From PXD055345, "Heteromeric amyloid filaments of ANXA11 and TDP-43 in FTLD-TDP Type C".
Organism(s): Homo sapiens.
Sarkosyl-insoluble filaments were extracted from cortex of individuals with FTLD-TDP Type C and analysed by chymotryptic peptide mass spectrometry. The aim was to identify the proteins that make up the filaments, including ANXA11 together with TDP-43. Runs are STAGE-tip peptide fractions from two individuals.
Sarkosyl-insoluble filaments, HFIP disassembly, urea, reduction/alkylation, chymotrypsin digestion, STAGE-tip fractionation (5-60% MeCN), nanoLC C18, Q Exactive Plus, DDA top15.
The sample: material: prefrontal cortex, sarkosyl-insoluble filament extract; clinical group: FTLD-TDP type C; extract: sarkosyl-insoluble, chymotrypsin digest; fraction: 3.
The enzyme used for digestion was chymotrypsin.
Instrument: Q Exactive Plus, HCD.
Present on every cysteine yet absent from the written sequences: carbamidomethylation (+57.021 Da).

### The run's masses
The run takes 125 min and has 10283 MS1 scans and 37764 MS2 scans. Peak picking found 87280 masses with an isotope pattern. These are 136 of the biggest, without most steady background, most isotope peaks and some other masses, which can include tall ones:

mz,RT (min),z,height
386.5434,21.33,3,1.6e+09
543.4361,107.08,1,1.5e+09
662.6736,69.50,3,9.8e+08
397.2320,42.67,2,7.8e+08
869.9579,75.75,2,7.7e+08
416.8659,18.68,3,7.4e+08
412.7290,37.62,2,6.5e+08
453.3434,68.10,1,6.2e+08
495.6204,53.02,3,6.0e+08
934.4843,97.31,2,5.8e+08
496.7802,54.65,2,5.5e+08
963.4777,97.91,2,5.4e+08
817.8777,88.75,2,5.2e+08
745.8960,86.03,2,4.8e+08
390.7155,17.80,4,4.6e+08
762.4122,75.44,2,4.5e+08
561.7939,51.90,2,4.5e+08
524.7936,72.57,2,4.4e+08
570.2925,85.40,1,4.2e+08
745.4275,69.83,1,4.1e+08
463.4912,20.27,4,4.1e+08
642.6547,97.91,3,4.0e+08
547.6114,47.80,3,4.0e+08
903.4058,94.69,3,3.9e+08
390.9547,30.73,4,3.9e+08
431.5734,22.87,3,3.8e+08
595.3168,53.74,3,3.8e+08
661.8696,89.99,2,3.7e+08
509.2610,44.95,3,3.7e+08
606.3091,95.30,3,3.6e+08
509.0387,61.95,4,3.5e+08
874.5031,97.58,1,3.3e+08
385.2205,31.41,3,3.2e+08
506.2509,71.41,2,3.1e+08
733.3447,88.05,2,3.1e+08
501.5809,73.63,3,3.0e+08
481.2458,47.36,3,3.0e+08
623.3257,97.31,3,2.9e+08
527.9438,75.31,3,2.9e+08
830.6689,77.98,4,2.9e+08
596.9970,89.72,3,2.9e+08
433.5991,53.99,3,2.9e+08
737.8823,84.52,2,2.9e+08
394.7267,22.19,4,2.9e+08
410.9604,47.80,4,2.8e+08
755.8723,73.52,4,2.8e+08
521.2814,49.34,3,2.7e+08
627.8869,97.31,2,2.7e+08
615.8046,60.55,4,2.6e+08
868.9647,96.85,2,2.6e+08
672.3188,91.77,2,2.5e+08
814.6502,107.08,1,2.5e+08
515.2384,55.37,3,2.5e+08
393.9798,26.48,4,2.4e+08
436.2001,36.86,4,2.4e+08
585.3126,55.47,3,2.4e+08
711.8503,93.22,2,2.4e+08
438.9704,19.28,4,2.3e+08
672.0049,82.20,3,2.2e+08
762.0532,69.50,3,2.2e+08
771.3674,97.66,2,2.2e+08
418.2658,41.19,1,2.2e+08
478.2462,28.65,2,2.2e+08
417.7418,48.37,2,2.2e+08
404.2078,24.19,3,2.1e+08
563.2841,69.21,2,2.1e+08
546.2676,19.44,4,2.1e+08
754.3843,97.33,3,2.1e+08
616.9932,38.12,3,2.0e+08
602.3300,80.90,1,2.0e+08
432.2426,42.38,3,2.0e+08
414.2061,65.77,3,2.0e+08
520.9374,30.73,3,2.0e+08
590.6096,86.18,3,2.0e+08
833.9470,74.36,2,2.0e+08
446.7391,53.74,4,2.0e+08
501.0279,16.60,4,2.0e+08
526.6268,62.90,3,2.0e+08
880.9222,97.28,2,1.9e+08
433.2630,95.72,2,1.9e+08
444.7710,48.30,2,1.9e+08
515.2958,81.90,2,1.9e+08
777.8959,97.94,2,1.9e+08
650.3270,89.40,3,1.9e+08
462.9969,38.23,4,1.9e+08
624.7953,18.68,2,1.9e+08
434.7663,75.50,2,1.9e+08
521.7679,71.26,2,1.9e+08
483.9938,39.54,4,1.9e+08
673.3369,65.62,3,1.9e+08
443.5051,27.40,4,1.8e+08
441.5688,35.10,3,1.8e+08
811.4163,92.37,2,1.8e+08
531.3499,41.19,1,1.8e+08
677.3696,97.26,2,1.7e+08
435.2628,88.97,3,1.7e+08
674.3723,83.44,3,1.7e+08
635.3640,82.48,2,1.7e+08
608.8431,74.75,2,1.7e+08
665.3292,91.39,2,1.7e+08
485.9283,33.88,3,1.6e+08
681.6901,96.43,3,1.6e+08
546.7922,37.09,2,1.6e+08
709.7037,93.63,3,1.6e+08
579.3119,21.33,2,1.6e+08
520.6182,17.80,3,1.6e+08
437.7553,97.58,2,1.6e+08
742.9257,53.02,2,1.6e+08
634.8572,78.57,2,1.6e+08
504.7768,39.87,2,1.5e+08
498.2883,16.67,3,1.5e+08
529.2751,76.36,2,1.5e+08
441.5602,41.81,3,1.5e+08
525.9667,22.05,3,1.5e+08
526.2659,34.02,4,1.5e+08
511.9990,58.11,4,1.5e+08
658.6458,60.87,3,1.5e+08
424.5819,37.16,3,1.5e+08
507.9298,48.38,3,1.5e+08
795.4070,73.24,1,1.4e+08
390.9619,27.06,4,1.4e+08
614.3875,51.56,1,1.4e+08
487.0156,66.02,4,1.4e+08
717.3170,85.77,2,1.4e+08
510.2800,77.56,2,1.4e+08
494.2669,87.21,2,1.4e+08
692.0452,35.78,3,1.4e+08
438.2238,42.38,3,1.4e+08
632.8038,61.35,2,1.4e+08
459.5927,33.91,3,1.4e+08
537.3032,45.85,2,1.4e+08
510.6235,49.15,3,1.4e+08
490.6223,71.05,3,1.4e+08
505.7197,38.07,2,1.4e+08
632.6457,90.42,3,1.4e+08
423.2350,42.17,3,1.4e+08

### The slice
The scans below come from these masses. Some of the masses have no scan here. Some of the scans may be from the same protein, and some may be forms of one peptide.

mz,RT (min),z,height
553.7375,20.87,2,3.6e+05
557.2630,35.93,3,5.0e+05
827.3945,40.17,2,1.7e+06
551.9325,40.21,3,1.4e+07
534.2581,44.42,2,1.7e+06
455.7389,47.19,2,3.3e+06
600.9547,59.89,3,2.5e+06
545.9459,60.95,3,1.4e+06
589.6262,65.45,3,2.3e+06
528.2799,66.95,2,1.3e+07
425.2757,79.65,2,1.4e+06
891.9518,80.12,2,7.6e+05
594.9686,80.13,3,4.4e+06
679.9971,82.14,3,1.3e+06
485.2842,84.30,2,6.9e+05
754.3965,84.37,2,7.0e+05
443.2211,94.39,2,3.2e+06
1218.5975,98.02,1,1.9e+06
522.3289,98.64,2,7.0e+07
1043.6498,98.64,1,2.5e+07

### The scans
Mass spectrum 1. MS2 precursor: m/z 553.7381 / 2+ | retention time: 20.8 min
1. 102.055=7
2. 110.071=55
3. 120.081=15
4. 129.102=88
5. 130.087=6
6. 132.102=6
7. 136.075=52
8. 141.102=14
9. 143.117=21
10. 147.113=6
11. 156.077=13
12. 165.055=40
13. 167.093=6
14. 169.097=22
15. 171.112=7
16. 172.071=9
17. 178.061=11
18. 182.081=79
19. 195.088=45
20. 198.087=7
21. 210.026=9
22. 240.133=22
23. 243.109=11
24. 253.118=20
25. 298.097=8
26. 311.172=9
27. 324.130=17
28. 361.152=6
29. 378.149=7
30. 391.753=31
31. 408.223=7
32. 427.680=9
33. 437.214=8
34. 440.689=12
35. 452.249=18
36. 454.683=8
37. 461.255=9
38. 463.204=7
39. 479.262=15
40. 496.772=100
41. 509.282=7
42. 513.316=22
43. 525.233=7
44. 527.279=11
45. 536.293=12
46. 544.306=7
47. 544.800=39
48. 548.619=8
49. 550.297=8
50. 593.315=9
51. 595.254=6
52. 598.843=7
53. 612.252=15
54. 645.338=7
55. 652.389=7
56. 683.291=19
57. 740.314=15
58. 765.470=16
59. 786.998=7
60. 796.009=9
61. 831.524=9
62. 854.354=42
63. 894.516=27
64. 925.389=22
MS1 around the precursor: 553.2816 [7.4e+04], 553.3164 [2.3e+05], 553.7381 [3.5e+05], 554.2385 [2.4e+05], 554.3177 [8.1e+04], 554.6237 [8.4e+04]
Peak labels: 110.071 immonium H; 136.075 immonium Y; 143.117 a2+; 171.112 b2+; 182.081 y1+; 243.109 int. AGN; 253.118 y2+; 427.680 b9++; 454.683 b10-NH3++; 463.204 b10++; 612.252 b6+; 683.291 b7+; 740.314 b8+; 854.354 b9+; 925.389 b10+
Candidate: GLCHGSAGNAY (firm)
Protein: Glutathione S-transferase LANCL1 (LANCL1, O43813)

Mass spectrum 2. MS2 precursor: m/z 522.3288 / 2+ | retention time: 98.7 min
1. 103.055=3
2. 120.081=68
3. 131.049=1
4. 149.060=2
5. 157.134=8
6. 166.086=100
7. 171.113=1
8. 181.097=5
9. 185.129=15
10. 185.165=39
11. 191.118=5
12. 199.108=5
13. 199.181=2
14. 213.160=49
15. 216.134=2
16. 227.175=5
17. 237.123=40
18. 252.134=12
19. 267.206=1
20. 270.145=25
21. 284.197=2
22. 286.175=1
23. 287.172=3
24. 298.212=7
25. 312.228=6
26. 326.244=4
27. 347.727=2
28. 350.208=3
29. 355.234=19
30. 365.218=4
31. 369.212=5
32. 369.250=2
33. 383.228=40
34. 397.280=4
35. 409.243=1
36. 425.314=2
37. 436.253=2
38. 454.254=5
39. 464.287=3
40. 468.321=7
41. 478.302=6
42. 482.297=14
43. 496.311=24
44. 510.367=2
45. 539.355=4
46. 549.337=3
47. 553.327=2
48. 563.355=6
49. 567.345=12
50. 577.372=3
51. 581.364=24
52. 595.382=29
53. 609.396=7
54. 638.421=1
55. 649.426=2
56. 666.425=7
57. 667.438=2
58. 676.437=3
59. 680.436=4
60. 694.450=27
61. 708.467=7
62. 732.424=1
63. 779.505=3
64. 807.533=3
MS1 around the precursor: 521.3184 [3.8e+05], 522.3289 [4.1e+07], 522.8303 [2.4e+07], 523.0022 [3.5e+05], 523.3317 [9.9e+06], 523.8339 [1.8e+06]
Peak labels: 120.081 immonium F; 157.134 int. AI-CO; 166.086 y1+; 171.113 int. PT-CO; 181.097 int. PT-H2O; 185.129 int. AI; 185.165 a2+; 199.108 int. PT; 199.181 int. IL-CO; 213.160 b2+; 227.175 int. IL; 237.123 y2+; 252.134 int. PTA-H2O; 270.145 int. PTA; 286.175 int. TAI; 298.212 int. AIL; 312.228 b3+; 350.208 y3+; 369.212 int. VPTA; 369.250 int. AILA; 383.228 int. PTAI; 496.311 int. PTAIL; 563.355 b6-H2O+; 581.364 b6+; 676.437 b7-H2O+; 694.450 b7+; 732.424 y7+; 807.533 b8+
Candidate: LVVPTAILAF (good)
Protein: ER lumen protein-retaining receptor 1 (KDELR1, P24390)

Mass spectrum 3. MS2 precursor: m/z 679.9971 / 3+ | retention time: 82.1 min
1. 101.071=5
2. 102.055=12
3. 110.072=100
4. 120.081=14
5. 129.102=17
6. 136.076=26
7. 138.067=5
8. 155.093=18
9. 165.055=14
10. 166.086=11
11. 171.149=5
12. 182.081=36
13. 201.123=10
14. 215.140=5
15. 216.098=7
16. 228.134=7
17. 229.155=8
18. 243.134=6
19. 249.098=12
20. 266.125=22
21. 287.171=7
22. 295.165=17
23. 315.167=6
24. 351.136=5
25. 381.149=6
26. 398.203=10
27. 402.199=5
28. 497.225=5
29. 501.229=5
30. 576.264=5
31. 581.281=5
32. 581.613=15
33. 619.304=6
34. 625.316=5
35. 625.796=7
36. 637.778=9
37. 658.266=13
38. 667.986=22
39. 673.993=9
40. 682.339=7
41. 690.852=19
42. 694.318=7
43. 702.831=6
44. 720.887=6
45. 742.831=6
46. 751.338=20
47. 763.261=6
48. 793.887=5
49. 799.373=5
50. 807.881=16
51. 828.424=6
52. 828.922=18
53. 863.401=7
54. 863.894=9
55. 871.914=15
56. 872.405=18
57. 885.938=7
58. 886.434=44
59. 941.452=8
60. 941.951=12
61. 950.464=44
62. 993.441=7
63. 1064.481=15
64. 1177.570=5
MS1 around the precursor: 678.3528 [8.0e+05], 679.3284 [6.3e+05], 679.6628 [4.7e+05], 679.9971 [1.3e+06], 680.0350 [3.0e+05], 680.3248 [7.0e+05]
Peak labels: -
Candidate: no peptide assigned

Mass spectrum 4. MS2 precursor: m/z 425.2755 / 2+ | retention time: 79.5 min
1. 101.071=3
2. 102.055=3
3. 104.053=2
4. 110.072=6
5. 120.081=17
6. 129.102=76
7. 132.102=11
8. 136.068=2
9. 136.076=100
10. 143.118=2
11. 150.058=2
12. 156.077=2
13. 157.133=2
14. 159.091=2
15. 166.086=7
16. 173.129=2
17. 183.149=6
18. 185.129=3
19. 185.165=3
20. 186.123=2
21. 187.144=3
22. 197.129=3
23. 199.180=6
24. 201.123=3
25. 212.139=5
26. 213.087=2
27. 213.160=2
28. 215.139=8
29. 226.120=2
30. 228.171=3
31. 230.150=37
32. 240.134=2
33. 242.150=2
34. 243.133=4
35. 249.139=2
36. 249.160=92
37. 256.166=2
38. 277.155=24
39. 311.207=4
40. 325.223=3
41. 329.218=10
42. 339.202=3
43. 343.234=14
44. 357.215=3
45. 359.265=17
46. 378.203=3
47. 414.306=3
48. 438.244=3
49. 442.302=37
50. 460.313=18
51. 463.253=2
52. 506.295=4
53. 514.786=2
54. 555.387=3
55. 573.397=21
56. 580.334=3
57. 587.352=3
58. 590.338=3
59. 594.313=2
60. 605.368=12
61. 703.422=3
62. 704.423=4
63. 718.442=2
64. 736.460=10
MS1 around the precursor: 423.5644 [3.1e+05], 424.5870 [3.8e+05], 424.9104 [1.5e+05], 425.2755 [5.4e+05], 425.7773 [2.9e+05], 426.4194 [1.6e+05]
Peak labels: 132.102 y1+; 136.076 immonium Y; 187.144 int. IT-CO; 197.129 int. IT-H2O; 212.139 int. TK-H2O; 213.160 y2-H2O+; 215.139 int. IT; 228.171 int. KV; 230.150 int. TK; 249.160 a2+; 277.155 b2+; 311.207 int. TKV-H2O; 325.223 int. ITK-H2O; 329.218 int. TKV; 343.234 int. ITK; 359.265 y3+; 378.203 int. YIT; 442.302 y4-H2O+; 460.313 y4+; 506.295 int. YITK; 555.387 y5-H2O+; 573.397 y5+; 736.460 y6+
Candidate: LYITKVL (firm)
Protein: ER lumen protein-retaining receptor 1 (KDELR1, P24390) (or a close relative)

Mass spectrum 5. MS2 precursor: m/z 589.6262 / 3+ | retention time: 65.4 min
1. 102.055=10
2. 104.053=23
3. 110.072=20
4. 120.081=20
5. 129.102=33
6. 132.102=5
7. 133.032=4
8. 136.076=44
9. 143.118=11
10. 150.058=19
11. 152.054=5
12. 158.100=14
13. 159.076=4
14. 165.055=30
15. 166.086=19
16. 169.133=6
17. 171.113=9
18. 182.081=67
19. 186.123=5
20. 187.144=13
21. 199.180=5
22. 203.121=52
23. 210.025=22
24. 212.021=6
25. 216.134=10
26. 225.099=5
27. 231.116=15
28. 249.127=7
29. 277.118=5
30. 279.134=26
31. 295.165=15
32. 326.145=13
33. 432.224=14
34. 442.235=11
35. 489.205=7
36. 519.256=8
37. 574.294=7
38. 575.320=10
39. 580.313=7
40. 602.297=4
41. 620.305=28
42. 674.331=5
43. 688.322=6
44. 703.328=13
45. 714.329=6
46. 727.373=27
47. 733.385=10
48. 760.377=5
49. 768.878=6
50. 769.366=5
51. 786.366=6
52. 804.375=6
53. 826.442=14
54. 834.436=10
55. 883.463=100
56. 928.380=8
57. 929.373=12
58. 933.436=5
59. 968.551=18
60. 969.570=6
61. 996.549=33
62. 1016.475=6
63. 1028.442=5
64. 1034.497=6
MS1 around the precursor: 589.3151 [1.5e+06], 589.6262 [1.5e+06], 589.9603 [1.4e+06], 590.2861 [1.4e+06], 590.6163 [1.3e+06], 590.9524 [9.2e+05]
Peak labels: 102.055 immonium E; 104.053 immonium M; 110.072 immonium H; 132.102 y1+; 136.076 immonium Y; 203.121 a2+; 231.116 b2+; 295.165 y2+; 326.145 int. TSH; 432.224 y3+; 519.256 y4+; 602.297 y5-H2O+; 620.305 y5+; 733.385 y6+; 768.878 y14++; 834.436 y7+; 933.436 b9+; 1016.475 b10-H2O+
Candidate: MVSKTGEAETITSHYL (firm)
Protein: ER lumen protein-retaining receptor 1 (KDELR1, P24390)

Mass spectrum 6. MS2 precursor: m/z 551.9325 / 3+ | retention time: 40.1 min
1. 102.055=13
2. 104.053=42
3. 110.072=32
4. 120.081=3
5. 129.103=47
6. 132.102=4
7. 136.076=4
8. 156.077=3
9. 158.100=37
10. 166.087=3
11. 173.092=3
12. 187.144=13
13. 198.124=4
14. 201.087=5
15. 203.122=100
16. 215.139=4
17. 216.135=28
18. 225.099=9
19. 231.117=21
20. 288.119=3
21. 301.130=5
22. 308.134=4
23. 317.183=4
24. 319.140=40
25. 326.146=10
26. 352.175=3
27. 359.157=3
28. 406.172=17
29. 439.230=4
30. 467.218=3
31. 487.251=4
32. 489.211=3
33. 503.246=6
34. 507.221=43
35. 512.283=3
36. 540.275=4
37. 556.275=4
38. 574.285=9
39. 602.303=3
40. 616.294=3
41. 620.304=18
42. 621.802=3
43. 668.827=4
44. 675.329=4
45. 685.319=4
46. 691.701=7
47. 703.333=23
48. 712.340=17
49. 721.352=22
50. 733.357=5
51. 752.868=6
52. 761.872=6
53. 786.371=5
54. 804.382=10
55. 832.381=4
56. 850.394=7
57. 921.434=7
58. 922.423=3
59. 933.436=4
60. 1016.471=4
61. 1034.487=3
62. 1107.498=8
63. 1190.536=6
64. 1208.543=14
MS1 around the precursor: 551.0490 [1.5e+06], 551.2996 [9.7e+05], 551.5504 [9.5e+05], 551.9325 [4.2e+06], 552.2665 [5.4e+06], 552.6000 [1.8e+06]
Relative to scan 5, this peptide measures about 113.08 Da lighter. Shared peaks include scan 5's b2+ and b9+. Shifted by that mass: that scan's y3+ to 319.140 (y2+ here), y4+ to 406.172 (y3+ here), y5+ to 507.221 (y4+ here), y6+ to 620.304 (y5+ here), y7+ to 721.352 (y6+ here).
Peak labels: 102.055 immonium E; 104.053 immonium M; 110.072 immonium H; 136.076 immonium Y; 173.092 int. EA-CO; 187.144 int. TI-CO; 198.124 int. SK-H2O; 201.087 int. EA; 203.122 a2+; 215.139 int. TI; 216.135 int. SK; 225.099 int. SH; 231.117 b2+; 288.119 int. TGE; 301.130 y2-H2O+; 308.134 int. TSH-H2O; 317.183 int. SKT; 319.140 y2+; 326.146 int. TSH; 352.175 y6-H2O++; 359.157 int. TGEA; 406.172 y3+; 439.230 int. ITSH; 467.218 b9++; 489.211 y4-H2O+; 507.221 y4+; 574.285 b11++; 616.294 b12-NH3++; 620.304 y5+; 668.827 y12++; 712.340 y13++; 721.352 y6+; 733.357 b7+; 752.868 y14-H2O++; 761.872 y14++; 832.381 y7-H2O+; 850.394 y7+; 921.434 y8+; 933.436 b9+; 1016.471 b10-H2O+; 1034.487 b10+; 1107.498 y10+; 1190.536 y11-H2O+; 1208.543 y11+
Candidate: MVSKTGEAETITSHY (firm)
Protein: ER lumen protein-retaining receptor 1 (KDELR1, P24390)

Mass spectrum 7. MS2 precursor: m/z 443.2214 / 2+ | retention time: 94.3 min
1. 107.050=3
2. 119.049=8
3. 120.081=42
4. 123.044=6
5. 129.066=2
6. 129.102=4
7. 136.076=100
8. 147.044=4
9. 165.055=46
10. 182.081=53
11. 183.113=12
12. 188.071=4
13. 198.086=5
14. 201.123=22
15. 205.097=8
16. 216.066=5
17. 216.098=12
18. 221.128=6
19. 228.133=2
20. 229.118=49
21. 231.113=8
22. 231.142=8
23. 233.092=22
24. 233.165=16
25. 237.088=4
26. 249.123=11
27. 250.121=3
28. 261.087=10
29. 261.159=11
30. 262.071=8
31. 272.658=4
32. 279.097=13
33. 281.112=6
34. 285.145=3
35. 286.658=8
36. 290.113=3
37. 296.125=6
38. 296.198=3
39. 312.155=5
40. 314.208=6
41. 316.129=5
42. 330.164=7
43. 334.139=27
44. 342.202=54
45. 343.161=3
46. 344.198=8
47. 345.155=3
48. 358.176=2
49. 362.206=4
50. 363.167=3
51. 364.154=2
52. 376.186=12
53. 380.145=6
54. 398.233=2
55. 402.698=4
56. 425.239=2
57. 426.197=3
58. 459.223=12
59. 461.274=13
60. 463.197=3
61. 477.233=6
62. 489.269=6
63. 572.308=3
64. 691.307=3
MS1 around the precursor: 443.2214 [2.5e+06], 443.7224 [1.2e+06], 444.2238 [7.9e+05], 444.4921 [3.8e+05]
Peak labels: 120.081 immonium F; 136.076 immonium Y; 182.081 y1+; 198.086 int. TN-H2O; 201.123 a2+; 216.098 int. TN; 221.128 int. FT-CO; 229.118 b2+; 231.113 int. FT-H2O; 233.165 int. LF-CO; 249.123 int. FT; 261.159 int. LF; 279.097 y2-NH3+; 296.125 y2+; 314.208 a3+; 342.202 b3+; 344.198 int. LFT-H2O; 345.155 int. FTN-H2O; 362.206 int. LFT; 363.167 int. FTN; 376.186 int. DLF; 380.145 y3-NH3+; 461.274 a4+; 477.233 int. DLFT; 489.269 b4+; 572.308 b5-H2O+
Candidate: LDLFTNY (fair)
Protein: ER lumen protein-retaining receptor 1 (KDELR1, P24390), if the peptide is right

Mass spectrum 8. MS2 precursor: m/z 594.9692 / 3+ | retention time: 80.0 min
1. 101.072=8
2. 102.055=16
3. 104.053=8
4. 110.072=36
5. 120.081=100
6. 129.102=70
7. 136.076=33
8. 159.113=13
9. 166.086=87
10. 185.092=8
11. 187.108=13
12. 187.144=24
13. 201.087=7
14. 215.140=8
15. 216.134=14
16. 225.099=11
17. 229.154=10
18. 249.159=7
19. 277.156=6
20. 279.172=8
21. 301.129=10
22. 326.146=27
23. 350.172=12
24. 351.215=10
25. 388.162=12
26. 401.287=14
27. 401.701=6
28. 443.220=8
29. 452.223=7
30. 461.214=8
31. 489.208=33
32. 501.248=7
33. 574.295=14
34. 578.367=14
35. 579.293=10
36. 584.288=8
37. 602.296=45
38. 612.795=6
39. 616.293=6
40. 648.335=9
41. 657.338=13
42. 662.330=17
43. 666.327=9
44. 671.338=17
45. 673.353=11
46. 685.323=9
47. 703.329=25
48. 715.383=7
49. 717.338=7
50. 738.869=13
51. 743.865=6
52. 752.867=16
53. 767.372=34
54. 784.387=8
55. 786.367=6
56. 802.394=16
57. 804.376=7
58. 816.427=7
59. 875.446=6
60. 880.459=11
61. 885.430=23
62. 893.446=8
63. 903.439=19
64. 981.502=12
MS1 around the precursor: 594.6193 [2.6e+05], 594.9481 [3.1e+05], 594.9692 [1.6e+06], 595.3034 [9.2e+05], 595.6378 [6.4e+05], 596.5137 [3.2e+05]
Peak labels: 102.055 immonium E; 110.072 immonium H; 120.081 immonium F; 136.076 immonium Y; 159.113 a2+; 166.086 y1+; 187.108 b2+; 187.144 int. TI-CO; 201.087 int. EA; 215.140 int. TI; 216.134 int. SK; 225.099 int. SH; 249.159 int. YL-CO; 277.156 int. YL; 279.172 y2+; 301.129 int. HY; 326.146 int. TSH; 388.162 int. SHY; 401.701 b8++; 443.220 b9-H2O++; 452.223 b9++; 489.208 int. TSHY; 501.248 int. SHYL; 579.293 y4+; 662.330 b13-H2O++; 666.327 y5+; 671.338 b13++; 673.353 b7+; 743.865 b14-H2O++; 752.867 b14++; 767.372 y6+; 784.387 b8-H2O+; 802.394 b8+; 875.446 a9+; 880.459 y7+; 885.430 b9-H2O+; 903.439 b9+; 981.502 y8+
Candidate: VSKTGEAETITSHYLF (firm)
Protein: ER lumen protein-retaining receptor 1 (KDELR1, P24390)

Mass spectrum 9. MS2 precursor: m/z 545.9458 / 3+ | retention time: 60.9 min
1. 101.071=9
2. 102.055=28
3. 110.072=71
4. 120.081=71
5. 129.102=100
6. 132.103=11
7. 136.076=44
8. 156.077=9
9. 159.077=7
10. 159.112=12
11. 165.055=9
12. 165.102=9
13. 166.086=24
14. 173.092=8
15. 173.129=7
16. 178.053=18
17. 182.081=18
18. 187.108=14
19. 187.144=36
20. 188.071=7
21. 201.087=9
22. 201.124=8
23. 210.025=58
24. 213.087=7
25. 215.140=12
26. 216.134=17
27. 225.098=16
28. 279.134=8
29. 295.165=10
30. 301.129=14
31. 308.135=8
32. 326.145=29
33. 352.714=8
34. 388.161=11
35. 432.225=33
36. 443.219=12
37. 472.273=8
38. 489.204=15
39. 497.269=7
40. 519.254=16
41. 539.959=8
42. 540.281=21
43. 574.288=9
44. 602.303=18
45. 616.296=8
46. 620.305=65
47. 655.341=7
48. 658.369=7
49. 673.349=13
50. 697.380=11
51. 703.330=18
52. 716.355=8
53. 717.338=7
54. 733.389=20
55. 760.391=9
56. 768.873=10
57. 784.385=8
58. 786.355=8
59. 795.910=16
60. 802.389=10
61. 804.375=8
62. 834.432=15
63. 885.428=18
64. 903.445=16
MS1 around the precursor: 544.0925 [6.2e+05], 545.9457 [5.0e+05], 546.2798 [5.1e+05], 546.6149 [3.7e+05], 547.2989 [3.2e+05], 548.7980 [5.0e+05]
Relative to scan 5, this peptide measures about 131.04 Da lighter. Recurring here: that scan's y1+, y2+, y3+, y4+, y5+, y6+, y7+ and y14++. Moved by the same mass: scan 5's b9+ to 802.389 (b8+ here).
Peak labels: 102.055 immonium E; 110.072 immonium H; 132.103 y1+; 136.076 immonium Y; 159.112 a2+; 187.108 b2+; 295.165 y2+; 308.135 int. TSH-H2O; 326.145 int. TSH; 388.161 int. SHY; 432.225 y3+; 443.219 b9-H2O++; 519.254 y4+; 602.303 b6+; 620.305 y5+; 655.341 b7-H2O+; 673.349 b7+; 716.355 y13-H2O++; 733.389 y6+; 768.873 y14++; 784.385 b8-H2O+; 802.389 b8+; 834.432 y7+; 885.428 b9-H2O+; 903.445 b9+
Candidate: VSKTGEAETITSHYL (firm)
Protein: ER lumen protein-retaining receptor 1 (KDELR1, P24390)

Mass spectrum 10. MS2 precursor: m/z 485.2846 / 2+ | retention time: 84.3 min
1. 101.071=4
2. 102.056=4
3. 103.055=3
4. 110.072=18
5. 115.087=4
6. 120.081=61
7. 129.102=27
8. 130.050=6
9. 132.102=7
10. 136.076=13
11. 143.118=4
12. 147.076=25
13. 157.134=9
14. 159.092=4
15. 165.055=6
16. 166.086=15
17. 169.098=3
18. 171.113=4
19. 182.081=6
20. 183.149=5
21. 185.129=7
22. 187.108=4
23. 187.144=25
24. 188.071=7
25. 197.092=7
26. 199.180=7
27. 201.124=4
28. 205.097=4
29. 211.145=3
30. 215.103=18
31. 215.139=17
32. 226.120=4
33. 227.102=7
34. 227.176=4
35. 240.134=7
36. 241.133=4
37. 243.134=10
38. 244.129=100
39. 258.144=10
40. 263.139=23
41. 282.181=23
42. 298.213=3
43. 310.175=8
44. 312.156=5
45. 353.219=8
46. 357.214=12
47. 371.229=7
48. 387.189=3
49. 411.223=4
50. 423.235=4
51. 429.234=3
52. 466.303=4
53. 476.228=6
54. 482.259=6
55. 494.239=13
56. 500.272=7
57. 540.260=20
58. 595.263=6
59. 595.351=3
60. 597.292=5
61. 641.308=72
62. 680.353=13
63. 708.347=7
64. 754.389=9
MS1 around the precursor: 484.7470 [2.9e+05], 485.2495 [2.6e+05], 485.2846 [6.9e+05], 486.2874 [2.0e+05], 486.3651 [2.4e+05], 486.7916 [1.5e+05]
Peak labels: 101.071 immonium Q; 102.056 immonium E; 130.050 y1-NH3+; 147.076 y1+; 215.139 a2+; 226.120 y2-H2O+; 227.102 y2-NH3+; 240.134 int. SVA-H2O; 243.134 b2+; 244.129 y2+; 258.144 int. SVA; 298.213 int. AIL; 312.156 b3-H2O+; 357.214 y3+; 371.229 int. SVAI; 387.189 int. ESVA; 411.223 b4-H2O+; 429.234 b4+; 482.259 b5-H2O+; 500.272 b5+; 595.351 b6-H2O+
Candidate: LESVAILPQ (firm)
Protein: ER lumen protein-retaining receptor 1 (KDELR1, P24390) (or a close relative)

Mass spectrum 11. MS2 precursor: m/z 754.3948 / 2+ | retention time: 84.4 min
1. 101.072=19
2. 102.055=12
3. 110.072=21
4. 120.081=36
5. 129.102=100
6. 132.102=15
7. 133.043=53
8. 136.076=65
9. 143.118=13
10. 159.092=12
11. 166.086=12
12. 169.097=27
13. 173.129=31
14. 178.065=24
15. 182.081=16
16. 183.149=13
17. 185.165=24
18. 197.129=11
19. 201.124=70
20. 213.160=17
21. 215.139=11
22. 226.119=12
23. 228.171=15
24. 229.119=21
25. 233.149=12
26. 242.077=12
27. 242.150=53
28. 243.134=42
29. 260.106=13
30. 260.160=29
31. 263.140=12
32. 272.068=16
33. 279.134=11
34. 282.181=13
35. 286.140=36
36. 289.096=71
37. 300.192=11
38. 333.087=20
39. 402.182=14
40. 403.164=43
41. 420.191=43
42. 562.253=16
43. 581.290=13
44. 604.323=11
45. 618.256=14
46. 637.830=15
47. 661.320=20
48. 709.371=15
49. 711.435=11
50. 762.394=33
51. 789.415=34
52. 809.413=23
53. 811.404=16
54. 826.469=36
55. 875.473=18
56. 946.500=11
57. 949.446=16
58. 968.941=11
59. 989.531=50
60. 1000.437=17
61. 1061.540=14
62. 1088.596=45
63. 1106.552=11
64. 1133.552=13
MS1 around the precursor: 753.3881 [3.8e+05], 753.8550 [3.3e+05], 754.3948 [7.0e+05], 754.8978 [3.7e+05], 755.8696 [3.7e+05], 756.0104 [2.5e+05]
Peak labels: 101.072 immonium Q; 132.102 y1+; 133.043 immonium C(cam); 136.076 immonium Y; 173.129 a2+; 201.124 b2+; 242.150 y2-H2O+; 243.134 y2-NH3+; 260.160 y2+; 282.181 b3-H2O+; 300.192 b3+; 402.182 y3-H2O+; 403.164 y3-NH3+; 420.191 y3+; 562.253 int. PSVDY; 661.320 int. PSVDYV; 711.435 b7+; 826.469 b8+; 989.531 b9+; 1088.596 b10+
Candidate: SLVKPSVDYVCQL (firm)
Protein: Glutathione S-transferase LANCL1 (LANCL1, O43813)

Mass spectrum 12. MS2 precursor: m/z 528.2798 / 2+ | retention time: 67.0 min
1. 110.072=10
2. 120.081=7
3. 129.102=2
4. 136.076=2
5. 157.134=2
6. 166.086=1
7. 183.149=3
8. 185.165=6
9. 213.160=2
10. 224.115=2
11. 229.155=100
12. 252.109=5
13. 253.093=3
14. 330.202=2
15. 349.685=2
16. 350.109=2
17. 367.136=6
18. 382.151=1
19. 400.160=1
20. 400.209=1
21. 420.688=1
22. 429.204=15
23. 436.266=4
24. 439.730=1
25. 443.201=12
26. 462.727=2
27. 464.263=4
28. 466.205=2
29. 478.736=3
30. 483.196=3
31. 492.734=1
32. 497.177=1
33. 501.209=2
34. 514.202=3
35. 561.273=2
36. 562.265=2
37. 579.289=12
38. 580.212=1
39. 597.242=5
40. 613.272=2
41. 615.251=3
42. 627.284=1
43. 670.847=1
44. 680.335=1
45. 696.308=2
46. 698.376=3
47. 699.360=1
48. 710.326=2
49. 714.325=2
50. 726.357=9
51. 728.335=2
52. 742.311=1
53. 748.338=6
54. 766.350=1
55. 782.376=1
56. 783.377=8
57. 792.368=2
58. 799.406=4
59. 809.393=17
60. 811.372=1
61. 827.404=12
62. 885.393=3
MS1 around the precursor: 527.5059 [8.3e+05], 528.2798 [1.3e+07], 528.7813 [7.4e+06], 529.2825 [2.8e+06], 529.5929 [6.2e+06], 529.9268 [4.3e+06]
Peak labels: 110.072 immonium H; 120.081 immonium F; 185.165 a2+; 213.160 b2+; 224.115 int. NH-CO; 229.155 y2+; 252.109 int. NH; 253.093 int. HD; 330.202 y3+; 367.136 int. NHD; 400.160 int. HDF; 436.266 a4+; 462.727 b8++; 464.263 b4+; 466.205 int. VNHD; 501.209 int. HDFT; 514.202 int. NHDF; 561.273 b5-H2O+; 562.265 b5-NH3+; 579.289 b5+; 726.357 b6+; 799.406 a7+; 809.393 b7-H2O+; 827.404 b7+
Candidate: LVNHDFTPL (firm)
Protein: ER lumen protein-retaining receptor 1 (KDELR1, P24390)

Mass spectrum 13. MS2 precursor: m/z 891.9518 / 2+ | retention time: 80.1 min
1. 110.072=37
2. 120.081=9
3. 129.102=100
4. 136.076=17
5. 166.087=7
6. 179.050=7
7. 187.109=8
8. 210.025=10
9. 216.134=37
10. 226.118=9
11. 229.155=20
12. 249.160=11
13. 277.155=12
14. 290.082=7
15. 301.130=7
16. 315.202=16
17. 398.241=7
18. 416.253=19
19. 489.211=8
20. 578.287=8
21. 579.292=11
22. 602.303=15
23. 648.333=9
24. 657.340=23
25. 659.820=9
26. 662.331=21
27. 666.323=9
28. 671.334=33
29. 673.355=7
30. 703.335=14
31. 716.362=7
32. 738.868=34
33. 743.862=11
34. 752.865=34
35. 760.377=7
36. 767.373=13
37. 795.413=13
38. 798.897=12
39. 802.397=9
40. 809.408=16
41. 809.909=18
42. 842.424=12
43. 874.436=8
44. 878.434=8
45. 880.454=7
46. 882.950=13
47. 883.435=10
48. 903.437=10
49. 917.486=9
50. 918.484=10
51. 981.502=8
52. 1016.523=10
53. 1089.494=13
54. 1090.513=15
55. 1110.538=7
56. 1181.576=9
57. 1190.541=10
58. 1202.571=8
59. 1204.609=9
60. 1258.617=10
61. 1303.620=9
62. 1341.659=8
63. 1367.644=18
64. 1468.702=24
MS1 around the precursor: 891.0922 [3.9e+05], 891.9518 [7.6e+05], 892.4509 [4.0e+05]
Same neutral mass as scan 8, in a different charge state and at about the same time. Recurring here: scan 8's b13++, b14++, y1+, y4+, y5+, y6+, y7+ and y8+.
Peak labels: 110.072 immonium H; 120.081 immonium F; 136.076 immonium Y; 166.087 y1+; 187.109 b2+; 216.134 int. SK; 249.160 int. YL-CO; 277.155 int. YL; 301.130 int. HY; 315.202 b3+; 398.241 b4-H2O+; 416.253 b4+; 489.211 int. TSHY; 579.292 y4+; 602.303 b6+; 662.331 b13-H2O++; 666.323 y5+; 671.334 b13++; 673.355 b7+; 743.862 b14-H2O++; 752.865 b14++; 767.373 y6+; 798.897 y14++; 802.397 b8+; 809.408 b15++; 809.909 b15++ isotope; 842.424 y15++; 880.454 y7+; 882.950 precursor-H2O++; 883.435 precursor-NH3++; 903.437 b9+; 981.502 y8+; 1016.523 b10+; 1110.538 y9+; 1181.576 y10+; 1204.609 b12+; 1341.659 b13+; 1367.644 y12+; 1468.702 y13+
Candidate: VSKTGEAETITSHYLF (firm)
Protein: ER lumen protein-retaining receptor 1 (KDELR1, P24390)

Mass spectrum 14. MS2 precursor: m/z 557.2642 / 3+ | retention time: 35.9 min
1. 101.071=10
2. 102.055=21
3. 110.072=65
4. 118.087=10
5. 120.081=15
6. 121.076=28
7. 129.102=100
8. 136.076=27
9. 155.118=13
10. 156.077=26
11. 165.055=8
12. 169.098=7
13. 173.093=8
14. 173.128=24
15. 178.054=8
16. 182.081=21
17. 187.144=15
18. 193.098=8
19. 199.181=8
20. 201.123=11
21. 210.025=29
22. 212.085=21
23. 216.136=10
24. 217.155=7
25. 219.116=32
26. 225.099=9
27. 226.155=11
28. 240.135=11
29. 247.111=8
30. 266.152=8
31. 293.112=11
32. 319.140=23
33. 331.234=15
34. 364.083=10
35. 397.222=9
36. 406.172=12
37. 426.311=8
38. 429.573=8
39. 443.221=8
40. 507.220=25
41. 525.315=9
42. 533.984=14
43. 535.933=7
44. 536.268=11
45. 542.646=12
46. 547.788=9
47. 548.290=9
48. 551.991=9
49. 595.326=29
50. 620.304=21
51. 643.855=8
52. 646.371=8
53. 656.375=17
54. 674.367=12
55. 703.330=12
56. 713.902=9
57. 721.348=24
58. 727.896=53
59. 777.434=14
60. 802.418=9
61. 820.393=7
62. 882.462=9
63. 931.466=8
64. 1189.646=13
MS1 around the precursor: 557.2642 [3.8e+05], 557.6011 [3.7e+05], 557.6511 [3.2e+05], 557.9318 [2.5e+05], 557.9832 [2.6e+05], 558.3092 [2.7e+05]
Compared with scan 6, the neutral mass is about 16.00 Da heavier. Shared peaks include that scan's y2+, y3+, y4+ and y6+. Moved by the same mass: scan 6's b2+ to 247.111.
Peak labels: 102.055 immonium E; 110.072 immonium H; 136.076 immonium Y; 182.081 y1+; 219.116 a2+; 247.111 b2+; 319.140 y2+; 406.172 y3+; 507.220 y4+; 535.933 precursor-CH4SO+++; 536.268 precursor-CH4SO+++ isotope; 620.304 b6+; 721.348 y6+; 820.393 b8+
Candidate: M(ox)VSKTGEAETITSHY (firm)
Protein: ER lumen protein-retaining receptor 1 (KDELR1, P24390)

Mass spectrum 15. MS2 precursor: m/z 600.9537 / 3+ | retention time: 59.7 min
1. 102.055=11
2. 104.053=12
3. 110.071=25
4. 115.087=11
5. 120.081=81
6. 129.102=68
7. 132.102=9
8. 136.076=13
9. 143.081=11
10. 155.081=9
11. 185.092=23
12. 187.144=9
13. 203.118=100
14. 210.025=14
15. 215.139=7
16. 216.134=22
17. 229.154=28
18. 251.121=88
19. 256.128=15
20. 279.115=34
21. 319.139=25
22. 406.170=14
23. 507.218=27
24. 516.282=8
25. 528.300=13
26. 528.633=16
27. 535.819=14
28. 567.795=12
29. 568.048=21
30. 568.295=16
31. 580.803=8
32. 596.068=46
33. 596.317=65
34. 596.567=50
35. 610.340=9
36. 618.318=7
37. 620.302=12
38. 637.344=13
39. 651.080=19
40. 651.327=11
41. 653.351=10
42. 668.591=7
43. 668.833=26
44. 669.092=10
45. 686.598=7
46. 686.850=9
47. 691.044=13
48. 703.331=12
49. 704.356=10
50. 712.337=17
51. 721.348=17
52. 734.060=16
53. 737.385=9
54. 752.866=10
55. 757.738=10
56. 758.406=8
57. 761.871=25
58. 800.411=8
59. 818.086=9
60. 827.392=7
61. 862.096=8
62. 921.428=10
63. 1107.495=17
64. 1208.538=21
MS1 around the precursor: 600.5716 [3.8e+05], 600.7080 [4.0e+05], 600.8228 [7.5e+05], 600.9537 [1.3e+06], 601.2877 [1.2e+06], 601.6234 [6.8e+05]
Against scan 6, the neutral mass is about 147.06 Da heavier. The peaks in common include scan 6's y4+, y5+, y6+, y8+, y10+, y11+, y13++ and y14++.
Peak labels: 102.055 immonium E; 104.053 immonium M; 110.071 immonium H; 120.081 immonium F; 136.076 immonium Y; 251.121 a2+; 279.115 b2+; 319.139 y2+; 406.170 y3+; 507.218 y4+; 620.302 y5+; 712.337 y13++; 721.348 y6+; 752.866 y14-H2O++; 761.871 y14++; 827.392 y15++; 921.428 y8+; 1107.495 y10+; 1208.538 y11+
Candidate: FMVSKTGEAETITSHY (firm)
Protein: ER lumen protein-retaining receptor 1 (KDELR1, P24390)

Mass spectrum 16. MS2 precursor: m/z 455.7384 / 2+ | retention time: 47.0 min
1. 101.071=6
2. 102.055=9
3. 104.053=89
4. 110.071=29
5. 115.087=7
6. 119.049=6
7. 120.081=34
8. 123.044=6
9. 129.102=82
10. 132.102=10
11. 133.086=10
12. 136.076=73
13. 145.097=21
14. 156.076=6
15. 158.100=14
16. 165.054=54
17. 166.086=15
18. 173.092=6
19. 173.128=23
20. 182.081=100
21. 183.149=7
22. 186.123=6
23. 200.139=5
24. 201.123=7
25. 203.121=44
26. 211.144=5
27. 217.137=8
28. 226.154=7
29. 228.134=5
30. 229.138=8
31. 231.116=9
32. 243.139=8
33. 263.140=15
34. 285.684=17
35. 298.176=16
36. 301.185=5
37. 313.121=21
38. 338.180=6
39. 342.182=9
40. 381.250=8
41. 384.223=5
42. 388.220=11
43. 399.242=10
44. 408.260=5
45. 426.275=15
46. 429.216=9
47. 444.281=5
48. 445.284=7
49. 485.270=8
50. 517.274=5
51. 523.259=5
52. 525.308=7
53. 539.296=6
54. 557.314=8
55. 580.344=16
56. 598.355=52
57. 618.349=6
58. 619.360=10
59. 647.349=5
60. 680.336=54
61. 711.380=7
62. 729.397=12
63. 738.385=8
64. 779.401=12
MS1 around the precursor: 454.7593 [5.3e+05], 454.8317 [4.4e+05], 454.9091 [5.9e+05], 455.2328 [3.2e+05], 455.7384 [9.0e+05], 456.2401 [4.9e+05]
Peak labels: 104.053 immonium M; 136.076 immonium Y; 145.097 a2+; 173.092 b2+; 182.081 y1+; 243.139 b5++; 298.176 int. SPL; 301.185 b3+; 313.121 y2+; 342.182 int. PLM; 384.223 int. AKSP; 388.220 b4+; 429.216 int. SPLM; 485.270 b5+; 523.259 y4+; 580.344 b6-H2O+; 598.355 b6+; 711.380 b7-H2O+; 729.397 b7+; 738.385 y6+
Candidate: TAKSPLMY (firm)
Protein: Glutathione S-transferase LANCL1 (LANCL1, O43813)

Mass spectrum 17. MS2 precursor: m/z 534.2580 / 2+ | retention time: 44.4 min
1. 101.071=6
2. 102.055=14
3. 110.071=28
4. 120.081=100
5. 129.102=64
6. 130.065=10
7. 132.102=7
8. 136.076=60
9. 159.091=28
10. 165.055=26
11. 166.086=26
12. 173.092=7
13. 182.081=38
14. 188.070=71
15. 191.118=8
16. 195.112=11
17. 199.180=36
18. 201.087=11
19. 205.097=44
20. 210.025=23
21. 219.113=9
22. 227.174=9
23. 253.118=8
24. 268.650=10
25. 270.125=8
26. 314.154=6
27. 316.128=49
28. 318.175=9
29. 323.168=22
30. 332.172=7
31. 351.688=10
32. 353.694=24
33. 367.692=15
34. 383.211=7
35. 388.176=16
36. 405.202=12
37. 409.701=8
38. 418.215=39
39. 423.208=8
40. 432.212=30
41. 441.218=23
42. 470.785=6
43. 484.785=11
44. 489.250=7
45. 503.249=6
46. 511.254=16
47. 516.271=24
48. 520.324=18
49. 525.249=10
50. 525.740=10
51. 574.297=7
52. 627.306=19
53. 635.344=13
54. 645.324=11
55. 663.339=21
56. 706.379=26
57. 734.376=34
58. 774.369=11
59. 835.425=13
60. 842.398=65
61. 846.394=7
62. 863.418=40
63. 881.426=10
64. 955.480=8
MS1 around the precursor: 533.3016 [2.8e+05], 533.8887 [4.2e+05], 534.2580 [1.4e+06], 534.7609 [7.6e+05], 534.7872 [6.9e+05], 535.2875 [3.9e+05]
Peak labels: 102.055 immonium E; 120.081 immonium F; 159.091 immonium W; 205.097 y1+; 316.128 y2-H2O+; 323.168 b5-H2O++; 332.172 b5++; 367.692 b6++; 388.176 b3+; 423.208 b7-H2O++; 432.212 b7++; 516.271 b4+; 525.249 precursor-H2O++; 525.740 precursor-NH3++; 635.344 a5+; 645.324 b5-H2O+; 663.339 b5+; 706.379 a6+; 734.376 b6+; 835.425 a7+; 846.394 b7-NH3+; 863.418 b7+
Candidate: RACKFAEW (firm)
Protein: Glutathione S-transferase LANCL1 (LANCL1, O43813) (or a close relative)

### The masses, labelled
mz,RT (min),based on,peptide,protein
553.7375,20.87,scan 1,GLCHGSAGNAY,LANCL1
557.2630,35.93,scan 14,M(ox)VSKTGEAETITSHY,KDELR1
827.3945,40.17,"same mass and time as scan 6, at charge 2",MVSKTGEAETITSHY,KDELR1
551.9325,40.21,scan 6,MVSKTGEAETITSHY,KDELR1
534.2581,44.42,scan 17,RACKFAEW,LANCL1 (or a close relative)
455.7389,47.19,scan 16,TAKSPLMY,LANCL1
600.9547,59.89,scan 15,FMVSKTGEAETITSHY,KDELR1
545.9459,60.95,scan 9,VSKTGEAETITSHYL,KDELR1
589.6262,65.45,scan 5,MVSKTGEAETITSHYL,KDELR1
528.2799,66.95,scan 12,LVNHDFTPL,KDELR1
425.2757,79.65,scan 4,LYITKVL,KDELR1 (or a close relative)
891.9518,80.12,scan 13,VSKTGEAETITSHYLF,KDELR1
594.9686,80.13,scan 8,VSKTGEAETITSHYLF,KDELR1
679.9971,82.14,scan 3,no label,-
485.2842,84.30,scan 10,LESVAILPQ,KDELR1 (or a close relative)
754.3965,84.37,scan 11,SLVKPSVDYVCQL,LANCL1
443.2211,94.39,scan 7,LDLFTNY (uncertain),"KDELR1, if the peptide is right"
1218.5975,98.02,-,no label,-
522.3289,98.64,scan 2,LVVPTAILAF,KDELR1
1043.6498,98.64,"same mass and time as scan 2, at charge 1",LVVPTAILAF,KDELR1

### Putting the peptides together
- Scans 1, 11, 16 and 17: 4 peptides of Glutathione S-transferase LANCL1 (LANCL1, O43813). These scans cover residues 200-207, 242-254, 320-330 and 347-354 of its 399 residues. 1 of the peptides could also come from a close relative.
- Scans 2, 4, 5, 6, 8, 9, 10, 12, 13, 14 and 15: 9 peptides of ER lumen protein-retaining receptor 1 (KDELR1, P24390). These scans cover residues 98-116, 126-134, 136-153 and 197-203 of its 212 residues. 2 of the peptides could also come from a close relative. Scan 7 may belong here too.